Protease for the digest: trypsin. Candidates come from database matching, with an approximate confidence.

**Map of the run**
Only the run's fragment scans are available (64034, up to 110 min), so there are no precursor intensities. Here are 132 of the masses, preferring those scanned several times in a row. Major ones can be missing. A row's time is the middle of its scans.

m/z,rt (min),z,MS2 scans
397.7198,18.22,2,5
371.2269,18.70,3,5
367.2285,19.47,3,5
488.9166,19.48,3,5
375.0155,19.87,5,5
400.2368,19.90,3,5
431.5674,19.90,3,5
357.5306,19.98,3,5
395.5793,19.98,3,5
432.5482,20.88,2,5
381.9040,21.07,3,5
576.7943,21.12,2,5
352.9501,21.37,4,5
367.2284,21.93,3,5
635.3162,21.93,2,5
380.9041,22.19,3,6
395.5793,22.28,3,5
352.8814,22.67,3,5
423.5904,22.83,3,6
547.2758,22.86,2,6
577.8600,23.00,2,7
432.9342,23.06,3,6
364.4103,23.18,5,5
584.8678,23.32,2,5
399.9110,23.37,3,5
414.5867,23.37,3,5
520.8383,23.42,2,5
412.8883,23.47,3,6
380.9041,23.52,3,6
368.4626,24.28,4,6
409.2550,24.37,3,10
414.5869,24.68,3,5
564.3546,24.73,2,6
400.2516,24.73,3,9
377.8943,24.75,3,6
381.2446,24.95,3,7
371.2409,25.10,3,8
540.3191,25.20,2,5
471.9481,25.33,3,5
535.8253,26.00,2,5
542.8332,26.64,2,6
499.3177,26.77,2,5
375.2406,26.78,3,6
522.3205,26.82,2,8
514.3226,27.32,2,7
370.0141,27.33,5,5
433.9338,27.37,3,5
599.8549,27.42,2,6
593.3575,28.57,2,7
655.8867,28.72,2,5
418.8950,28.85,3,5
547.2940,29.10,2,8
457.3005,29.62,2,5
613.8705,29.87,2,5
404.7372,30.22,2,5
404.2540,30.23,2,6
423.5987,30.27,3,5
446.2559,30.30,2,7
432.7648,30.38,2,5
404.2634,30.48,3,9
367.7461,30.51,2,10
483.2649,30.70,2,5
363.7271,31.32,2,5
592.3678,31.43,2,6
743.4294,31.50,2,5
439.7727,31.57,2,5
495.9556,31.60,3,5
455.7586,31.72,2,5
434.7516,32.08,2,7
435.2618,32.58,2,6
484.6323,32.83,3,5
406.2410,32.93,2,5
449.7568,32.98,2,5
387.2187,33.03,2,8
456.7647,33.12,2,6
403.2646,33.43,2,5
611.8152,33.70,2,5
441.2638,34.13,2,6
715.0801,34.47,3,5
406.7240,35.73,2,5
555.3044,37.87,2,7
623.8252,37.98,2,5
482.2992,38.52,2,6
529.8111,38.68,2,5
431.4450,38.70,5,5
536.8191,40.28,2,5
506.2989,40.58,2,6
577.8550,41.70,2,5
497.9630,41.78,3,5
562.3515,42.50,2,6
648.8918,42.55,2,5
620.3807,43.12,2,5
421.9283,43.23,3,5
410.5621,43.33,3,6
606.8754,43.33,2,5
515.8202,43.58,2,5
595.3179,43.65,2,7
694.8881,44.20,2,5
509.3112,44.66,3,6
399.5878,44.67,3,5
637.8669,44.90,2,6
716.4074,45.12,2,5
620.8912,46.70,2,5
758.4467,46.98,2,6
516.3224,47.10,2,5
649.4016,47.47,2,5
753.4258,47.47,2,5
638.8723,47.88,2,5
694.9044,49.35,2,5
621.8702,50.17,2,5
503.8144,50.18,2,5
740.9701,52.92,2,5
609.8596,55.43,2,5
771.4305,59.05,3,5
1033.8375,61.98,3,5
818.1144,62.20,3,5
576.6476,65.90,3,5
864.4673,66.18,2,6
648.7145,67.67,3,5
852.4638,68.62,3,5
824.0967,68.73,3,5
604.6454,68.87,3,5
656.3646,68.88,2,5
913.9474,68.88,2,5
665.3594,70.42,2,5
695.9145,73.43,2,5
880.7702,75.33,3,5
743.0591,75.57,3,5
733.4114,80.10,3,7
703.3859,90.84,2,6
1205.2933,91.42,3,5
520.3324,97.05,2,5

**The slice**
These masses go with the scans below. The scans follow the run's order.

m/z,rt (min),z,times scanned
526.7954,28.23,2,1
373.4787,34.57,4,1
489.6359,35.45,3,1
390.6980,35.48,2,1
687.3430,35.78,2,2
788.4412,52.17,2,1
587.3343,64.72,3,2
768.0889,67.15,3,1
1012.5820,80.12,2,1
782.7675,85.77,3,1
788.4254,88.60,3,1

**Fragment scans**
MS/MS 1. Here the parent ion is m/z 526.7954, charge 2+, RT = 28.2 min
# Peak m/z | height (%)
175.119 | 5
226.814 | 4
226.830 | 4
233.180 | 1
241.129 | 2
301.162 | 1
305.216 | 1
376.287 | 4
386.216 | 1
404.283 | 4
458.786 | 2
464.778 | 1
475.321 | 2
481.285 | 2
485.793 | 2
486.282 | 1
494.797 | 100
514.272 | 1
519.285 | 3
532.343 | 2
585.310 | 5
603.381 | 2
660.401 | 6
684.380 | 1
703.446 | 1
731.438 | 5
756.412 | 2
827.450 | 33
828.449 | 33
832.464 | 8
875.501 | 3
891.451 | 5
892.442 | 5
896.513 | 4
Peaks accounted for: 175.119 = y1 +R, 404.283 = b1 +[+304.2071]-V, 475.321 = b2 +A, 532.343 = b3 +G, 603.381 = b4 +A, 660.401 = b5 +G, 731.438 = b6 +A, 386.216 = y4-64, 514.272 = y6-64, 585.310 = y7-64, 376.287 = a1, 703.446 = a6, 494.797 = precursor-64^2, 305.216 = intact tag
Proposed peptides: {"[+304.2071]-VAGAGAM[+15.9949]R": "90%"}

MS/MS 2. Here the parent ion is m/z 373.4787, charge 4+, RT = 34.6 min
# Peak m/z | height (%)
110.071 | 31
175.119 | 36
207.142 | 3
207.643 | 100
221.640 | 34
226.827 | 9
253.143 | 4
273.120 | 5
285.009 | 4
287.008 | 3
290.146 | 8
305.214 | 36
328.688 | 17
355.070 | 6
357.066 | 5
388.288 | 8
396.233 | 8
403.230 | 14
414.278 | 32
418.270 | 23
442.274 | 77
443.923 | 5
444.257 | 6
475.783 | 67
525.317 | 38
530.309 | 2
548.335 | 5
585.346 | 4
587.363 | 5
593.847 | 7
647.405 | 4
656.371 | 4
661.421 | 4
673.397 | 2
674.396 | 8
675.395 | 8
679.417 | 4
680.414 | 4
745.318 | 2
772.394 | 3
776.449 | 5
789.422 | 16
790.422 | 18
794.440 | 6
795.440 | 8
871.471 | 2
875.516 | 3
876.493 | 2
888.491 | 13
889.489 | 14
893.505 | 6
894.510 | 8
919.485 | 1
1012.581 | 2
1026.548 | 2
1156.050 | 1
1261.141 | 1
Peaks accounted for: 175.119 = y1 +R, 290.146 = y2 +D, 403.230 = y3 +I, 418.270 = y4^2 +K[+304.2071], 475.783 = y5^2 +D, 525.317 = y6^2 +V, 442.274 = b1 +[+304.2071]-H, 221.640 = b1^2, 656.371 = b3 +VD, 328.688 = b3^2, 273.120 = y2-17, 414.278 = a1, 548.335 = int DK[+304.2071], 647.405 = int VDK[+304.2071], 661.421 = int DK[+304.2071]I, 776.449 = int DK[+304.2071]ID, 110.071 = imm H, 305.214 = intact tag
Proposed peptides: {"[+304.2071]-HVDK[+304.2071]IDR": "99%"}

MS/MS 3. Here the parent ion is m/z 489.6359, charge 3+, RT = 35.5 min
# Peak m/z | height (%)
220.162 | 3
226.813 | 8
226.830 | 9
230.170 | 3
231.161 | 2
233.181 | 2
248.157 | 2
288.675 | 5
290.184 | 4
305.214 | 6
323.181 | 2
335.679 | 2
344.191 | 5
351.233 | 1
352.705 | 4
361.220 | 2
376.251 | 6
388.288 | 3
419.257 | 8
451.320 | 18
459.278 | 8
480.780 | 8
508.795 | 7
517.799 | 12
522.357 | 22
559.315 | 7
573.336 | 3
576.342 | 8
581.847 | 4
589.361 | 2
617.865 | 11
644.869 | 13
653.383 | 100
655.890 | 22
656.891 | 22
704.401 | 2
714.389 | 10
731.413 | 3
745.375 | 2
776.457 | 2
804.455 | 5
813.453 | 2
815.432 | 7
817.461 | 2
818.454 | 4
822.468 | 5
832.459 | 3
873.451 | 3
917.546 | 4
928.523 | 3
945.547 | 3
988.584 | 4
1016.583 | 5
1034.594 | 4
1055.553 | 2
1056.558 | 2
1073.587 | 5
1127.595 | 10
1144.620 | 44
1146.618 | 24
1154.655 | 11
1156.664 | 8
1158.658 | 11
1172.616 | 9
Peaks accounted for: 451.320 = y1 +K[+304.2071], 522.357 = y2 +A, 231.161 = b1^2 +[+304.2071]-R, 576.342 = b2 +D, 288.675 = b2^2, 704.401 = b3 +Q, 352.705 = b3^2, 832.459 = b4 +Q, 945.547 = b5 +L, 1016.583 = b6 +A, 508.795 = b6^2, 988.584 = y6-18, 559.315 = b2-17, 344.191 = b3-17^2, 815.432 = b4-17, 928.523 = b5-17, 917.546 = a5, 305.214 = intact tag
Proposed peptides: {"[+304.2071]-RDQQLAK[+304.2071]": "99%"}

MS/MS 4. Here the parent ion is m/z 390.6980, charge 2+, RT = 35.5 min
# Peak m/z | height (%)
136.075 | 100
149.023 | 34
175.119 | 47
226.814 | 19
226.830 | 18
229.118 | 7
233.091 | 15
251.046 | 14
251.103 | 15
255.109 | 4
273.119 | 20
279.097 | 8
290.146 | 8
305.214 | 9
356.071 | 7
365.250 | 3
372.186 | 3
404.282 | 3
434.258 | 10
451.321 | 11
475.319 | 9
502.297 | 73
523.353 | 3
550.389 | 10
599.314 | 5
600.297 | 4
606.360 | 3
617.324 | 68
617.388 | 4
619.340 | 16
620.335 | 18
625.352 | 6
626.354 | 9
Peaks accounted for: no assignments
Proposed peptides: unassigned

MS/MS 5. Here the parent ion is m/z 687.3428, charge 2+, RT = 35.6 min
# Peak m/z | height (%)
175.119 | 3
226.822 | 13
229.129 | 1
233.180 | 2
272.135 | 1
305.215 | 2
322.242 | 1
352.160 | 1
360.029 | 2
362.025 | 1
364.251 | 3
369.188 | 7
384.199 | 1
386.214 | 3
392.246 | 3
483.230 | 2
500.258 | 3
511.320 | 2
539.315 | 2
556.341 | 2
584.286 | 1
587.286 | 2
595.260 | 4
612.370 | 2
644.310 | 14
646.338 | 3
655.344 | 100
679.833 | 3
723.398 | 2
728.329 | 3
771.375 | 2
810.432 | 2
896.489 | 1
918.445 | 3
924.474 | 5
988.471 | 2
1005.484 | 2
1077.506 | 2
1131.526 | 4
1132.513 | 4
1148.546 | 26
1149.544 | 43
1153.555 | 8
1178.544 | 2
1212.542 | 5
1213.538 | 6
Peaks accounted for: 175.119 = y1 +R, 386.214 = y3 +PN, 500.258 = y4 +N, 587.286 = y5 +S, 392.246 = b1 +[+304.2071]-S, 539.315 = b2 +F, 988.471 = b6, 272.135 = y2-17, 369.188 = y3-17, 483.230 = y4-17, 771.375 = y7-64, 918.445 = y8-64, 723.398 = b4-64, 810.432 = b5-64, 924.474 = b6-64, 364.251 = a1, 511.320 = a2, 612.370 = a3, 655.344 = precursor-64^2, 305.215 = intact tag
Proposed peptides: {"[+304.2071]-SFTM[+15.9949]SNPNR": "90%"}

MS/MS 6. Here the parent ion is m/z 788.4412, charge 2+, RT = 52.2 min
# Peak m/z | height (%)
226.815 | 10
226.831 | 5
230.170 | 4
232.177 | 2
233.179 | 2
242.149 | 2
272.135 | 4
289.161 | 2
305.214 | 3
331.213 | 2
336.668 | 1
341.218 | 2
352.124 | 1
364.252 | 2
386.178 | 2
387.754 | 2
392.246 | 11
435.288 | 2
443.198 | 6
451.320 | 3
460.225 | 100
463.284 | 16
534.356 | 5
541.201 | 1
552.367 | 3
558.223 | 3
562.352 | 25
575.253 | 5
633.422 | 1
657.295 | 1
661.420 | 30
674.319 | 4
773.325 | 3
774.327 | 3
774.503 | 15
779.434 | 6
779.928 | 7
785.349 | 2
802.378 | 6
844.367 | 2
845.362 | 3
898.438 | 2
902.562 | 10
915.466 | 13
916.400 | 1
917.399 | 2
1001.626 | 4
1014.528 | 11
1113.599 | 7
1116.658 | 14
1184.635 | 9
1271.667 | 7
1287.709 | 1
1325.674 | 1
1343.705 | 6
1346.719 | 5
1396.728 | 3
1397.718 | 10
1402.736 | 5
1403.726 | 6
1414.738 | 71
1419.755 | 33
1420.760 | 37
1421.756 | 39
Peaks accounted for: 289.161 = y2 +NR, 460.225 = y4 +GN, 575.253 = y5 +D, 674.319 = y6 +V, 802.378 = y7 +Q, 915.466 = y8 +I, 1014.528 = y9 +V, 1113.599 = y10 +V, 1184.635 = y11 +A, 392.246 = b1 +[+304.2071]-S, 463.284 = b2 +A, 562.352 = b3 +V, 661.420 = b4 +V, 774.503 = b5 +I, 902.562 = b6 +Q, 1001.626 = b7 +V, 1116.658 = b8 +D, 1287.709 = b10 +GN, 272.135 = y2-17, 386.178 = y3-17, 443.198 = y4-17, 558.223 = y5-17, 657.295 = y6-17, 785.349 = y7-17, 898.438 = y8-17, 364.252 = a1, 435.288 = a2, 534.356 = a3, 633.422 = a4, 779.434 = precursor-18^2, 779.928 = precursor-17^2, 242.149 = int IQ, 341.218 = int VIQ, 305.214 = intact tag
Proposed peptides: {"[+304.2071]-SAVVIQVDGNNR": "99%"}

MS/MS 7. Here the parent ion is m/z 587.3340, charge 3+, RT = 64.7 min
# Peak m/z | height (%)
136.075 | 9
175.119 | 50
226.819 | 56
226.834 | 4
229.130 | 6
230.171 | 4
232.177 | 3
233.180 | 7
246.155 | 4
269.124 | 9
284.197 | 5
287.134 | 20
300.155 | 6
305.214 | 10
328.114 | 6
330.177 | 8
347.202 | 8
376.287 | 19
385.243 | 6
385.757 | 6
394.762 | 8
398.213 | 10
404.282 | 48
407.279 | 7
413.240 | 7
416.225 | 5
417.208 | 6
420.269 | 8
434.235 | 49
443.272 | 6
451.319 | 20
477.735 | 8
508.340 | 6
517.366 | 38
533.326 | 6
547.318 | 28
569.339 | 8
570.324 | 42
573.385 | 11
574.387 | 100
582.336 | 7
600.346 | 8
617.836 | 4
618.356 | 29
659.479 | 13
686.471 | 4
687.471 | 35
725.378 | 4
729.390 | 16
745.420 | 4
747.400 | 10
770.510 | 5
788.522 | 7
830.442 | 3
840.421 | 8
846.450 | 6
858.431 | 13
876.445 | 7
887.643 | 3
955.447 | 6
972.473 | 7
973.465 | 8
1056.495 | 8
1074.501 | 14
Peaks accounted for: no assignments
Proposed peptides: unknown

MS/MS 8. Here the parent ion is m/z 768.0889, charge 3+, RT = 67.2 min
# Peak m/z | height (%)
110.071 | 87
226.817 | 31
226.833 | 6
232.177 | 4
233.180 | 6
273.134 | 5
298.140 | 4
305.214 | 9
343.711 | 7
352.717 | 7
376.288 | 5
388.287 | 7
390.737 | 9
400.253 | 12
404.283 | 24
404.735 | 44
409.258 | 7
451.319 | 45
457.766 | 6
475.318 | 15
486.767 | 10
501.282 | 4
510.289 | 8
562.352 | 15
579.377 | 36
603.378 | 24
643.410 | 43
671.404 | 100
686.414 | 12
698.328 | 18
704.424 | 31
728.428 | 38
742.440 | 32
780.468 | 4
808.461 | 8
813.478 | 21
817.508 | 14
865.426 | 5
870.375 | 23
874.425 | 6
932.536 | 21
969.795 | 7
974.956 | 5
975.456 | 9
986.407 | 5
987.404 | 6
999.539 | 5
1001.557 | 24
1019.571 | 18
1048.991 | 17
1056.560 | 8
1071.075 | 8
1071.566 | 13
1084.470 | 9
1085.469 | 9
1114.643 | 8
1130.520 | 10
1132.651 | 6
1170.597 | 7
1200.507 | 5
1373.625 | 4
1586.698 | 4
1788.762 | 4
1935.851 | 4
Peaks accounted for: 451.319 = y1 +K[+304.2071], 579.377 = y2 +Q, 742.440 = y3 +Y, 813.478 = y4 +A, 999.539 = y6 +GE, 1056.560 = y7 +G, 1170.597 = y8 +N, 404.283 = b1 +[+304.2071]-V, 475.318 = b2 +A, 603.378 = b3 +Q, 704.424 = b4 +T, 817.508 = b5 +L, 932.536 = b6 +D, 1019.571 = b7 +S, 1132.651 = b8 +I, 562.352 = y2-17, 686.414 = b4-18, 1001.557 = b7-18, 1114.643 = b8-18, 376.288 = a1, 305.214 = intact tag
Proposed peptides: {"[+304.2071]-VAQTLDSINGGEAYQK[+304.2071]": "99%"}

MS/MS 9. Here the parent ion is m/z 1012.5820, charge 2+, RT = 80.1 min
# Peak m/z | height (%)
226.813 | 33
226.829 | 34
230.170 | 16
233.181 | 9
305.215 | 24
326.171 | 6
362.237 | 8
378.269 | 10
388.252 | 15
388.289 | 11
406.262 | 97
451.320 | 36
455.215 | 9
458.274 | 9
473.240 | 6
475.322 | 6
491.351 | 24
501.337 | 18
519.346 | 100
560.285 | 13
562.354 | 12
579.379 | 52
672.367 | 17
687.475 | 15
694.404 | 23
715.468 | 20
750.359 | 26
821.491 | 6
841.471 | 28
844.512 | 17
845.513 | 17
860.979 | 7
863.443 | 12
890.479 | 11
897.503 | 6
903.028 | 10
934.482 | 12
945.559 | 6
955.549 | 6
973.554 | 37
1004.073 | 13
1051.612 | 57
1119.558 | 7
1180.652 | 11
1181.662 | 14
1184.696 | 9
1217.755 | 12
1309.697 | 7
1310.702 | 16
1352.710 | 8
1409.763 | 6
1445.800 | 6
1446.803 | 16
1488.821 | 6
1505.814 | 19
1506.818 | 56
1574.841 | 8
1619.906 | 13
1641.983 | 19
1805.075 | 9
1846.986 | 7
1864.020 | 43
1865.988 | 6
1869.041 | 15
Peaks accounted for: 451.320 = y1 +K[+304.2071], 579.379 = y2 +Q, 694.404 = y3 +D, 841.471 = y4 +F, 1051.612 = y6 +PL, 1180.652 = y7 +E, 1309.697 = y8 +E, 1505.814 = y10 +PV, 406.262 = b1 +[+304.2071]-T, 519.346 = b2 +L, 715.468 = b4 +PV, 844.512 = b5 +E, 973.554 = b6 +E, 562.354 = y2-17, 501.337 = b2-18, 955.549 = b6-18, 378.269 = a1, 491.351 = a2, 687.475 = a4, 945.559 = a6, 1004.073 = precursor-17^2, 326.171 = int PVE, 455.215 = int PVEE, 473.240 = int PLFD, 305.215 = intact tag, 845.513 = b5 13C, 1181.662 = y7 13C
Proposed peptides: {"[+304.2071]-TLPVEEPLFDQK[+304.2071]": "99%"}
Likely co-fragmented peptide: [+304.2071]-DSENIAQGIYPVEVLK[+304.2071]PETVAR/3 at m/z 1012.90, with 672.367 = y6, 750.359 = b4, 863.443 = b5, 934.482 = b6, 1119.558 = b8, 1217.755 = y8, 1641.983 = y12

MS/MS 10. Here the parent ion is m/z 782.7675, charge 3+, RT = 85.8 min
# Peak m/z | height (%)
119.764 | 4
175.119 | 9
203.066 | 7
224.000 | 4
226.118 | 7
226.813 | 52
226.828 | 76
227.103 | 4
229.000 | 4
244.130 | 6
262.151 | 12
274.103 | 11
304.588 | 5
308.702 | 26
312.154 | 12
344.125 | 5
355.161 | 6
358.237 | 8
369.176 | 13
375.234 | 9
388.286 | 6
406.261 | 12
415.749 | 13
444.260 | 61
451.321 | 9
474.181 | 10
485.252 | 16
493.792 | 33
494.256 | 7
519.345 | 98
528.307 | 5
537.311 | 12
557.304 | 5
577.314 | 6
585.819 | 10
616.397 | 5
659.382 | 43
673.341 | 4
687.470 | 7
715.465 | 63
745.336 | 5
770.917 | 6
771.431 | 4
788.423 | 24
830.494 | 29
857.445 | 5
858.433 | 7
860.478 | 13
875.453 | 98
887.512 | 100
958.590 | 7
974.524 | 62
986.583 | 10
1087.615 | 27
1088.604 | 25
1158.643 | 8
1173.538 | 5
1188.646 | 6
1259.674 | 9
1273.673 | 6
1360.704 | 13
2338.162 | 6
Peaks accounted for: 175.119 = y1 +R, 262.151 = y2 +S, 375.234 = y3 +L, 659.382 = y6 +GNL, 788.423 = y7 +E, 875.453 = y8 +S, 974.524 = y9 +V, 1087.615 = y10 +L, 1158.643 = y11 +A, 1273.673 = y12 +D, 1360.704 = y13 +S, 406.261 = b1 +[+304.2071]-T, 519.345 = b2 +L, 616.397 = b3 +P, 715.465 = b4 +V, 830.494 = b5 +N[+0.9840], 887.512 = b6 +G, 986.583 = b7 +V, 1188.646 = b9 +SD, 1259.674 = b10 +A, 857.445 = y8-18, 858.433 = y8-17, 687.470 = a4, 958.590 = a7, 203.066 = int SD, 226.118 = int GVS-18, 244.130 = int GVS, 274.103 = int SDA, 312.154 = int PVN[+0.9840], 369.176 = int PVN[+0.9840]G
Proposed peptides: {"[+304.2071]-TLPVN[+0.9840]GVSDALVSEGNLLSR": "99%"}

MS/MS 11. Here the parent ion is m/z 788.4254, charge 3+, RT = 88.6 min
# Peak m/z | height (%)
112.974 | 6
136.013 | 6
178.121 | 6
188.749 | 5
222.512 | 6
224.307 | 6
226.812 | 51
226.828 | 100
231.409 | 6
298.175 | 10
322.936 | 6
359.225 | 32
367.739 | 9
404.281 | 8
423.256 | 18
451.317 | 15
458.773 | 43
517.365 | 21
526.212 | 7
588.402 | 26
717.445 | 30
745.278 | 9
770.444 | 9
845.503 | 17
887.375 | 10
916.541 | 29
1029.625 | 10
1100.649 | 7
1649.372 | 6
Peaks accounted for: 404.281 = b1 +[+304.2071]-V, 517.365 = b2 +L, 588.402 = b3 +A, 717.445 = b4 +E, 845.503 = b5 +Q, 916.541 = b6 +A, 1029.625 = b7 +L
Proposed peptides: {"[+304.2071]-VLAEQALAQPTTDELM[+15.9949]TLV": "85%"}

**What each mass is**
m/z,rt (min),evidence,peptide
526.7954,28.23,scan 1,[+304.2071]-VAGAGAM[+15.9949]R
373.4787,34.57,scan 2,[+304.2071]-HVDK[+304.2071]IDR
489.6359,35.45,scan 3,[+304.2071]-RDQQLAK[+304.2071]
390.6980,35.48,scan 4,unknown
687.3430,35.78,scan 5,[+304.2071]-SFTM[+15.9949]SNPNR
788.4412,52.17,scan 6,[+304.2071]-SAVVIQVDGNNR
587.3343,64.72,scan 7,unknown
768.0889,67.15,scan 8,[+304.2071]-VAQTLDSINGGEAYQK[+304.2071]
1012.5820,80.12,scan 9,[+304.2071]-TLPVEEPLFDQK[+304.2071]
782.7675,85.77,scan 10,[+304.2071]-TLPVN[+0.9840]GVSDALVSEGNLLSR
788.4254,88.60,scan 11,[+304.2071]-VLAEQALAQPTTDELM[+15.9949]TLV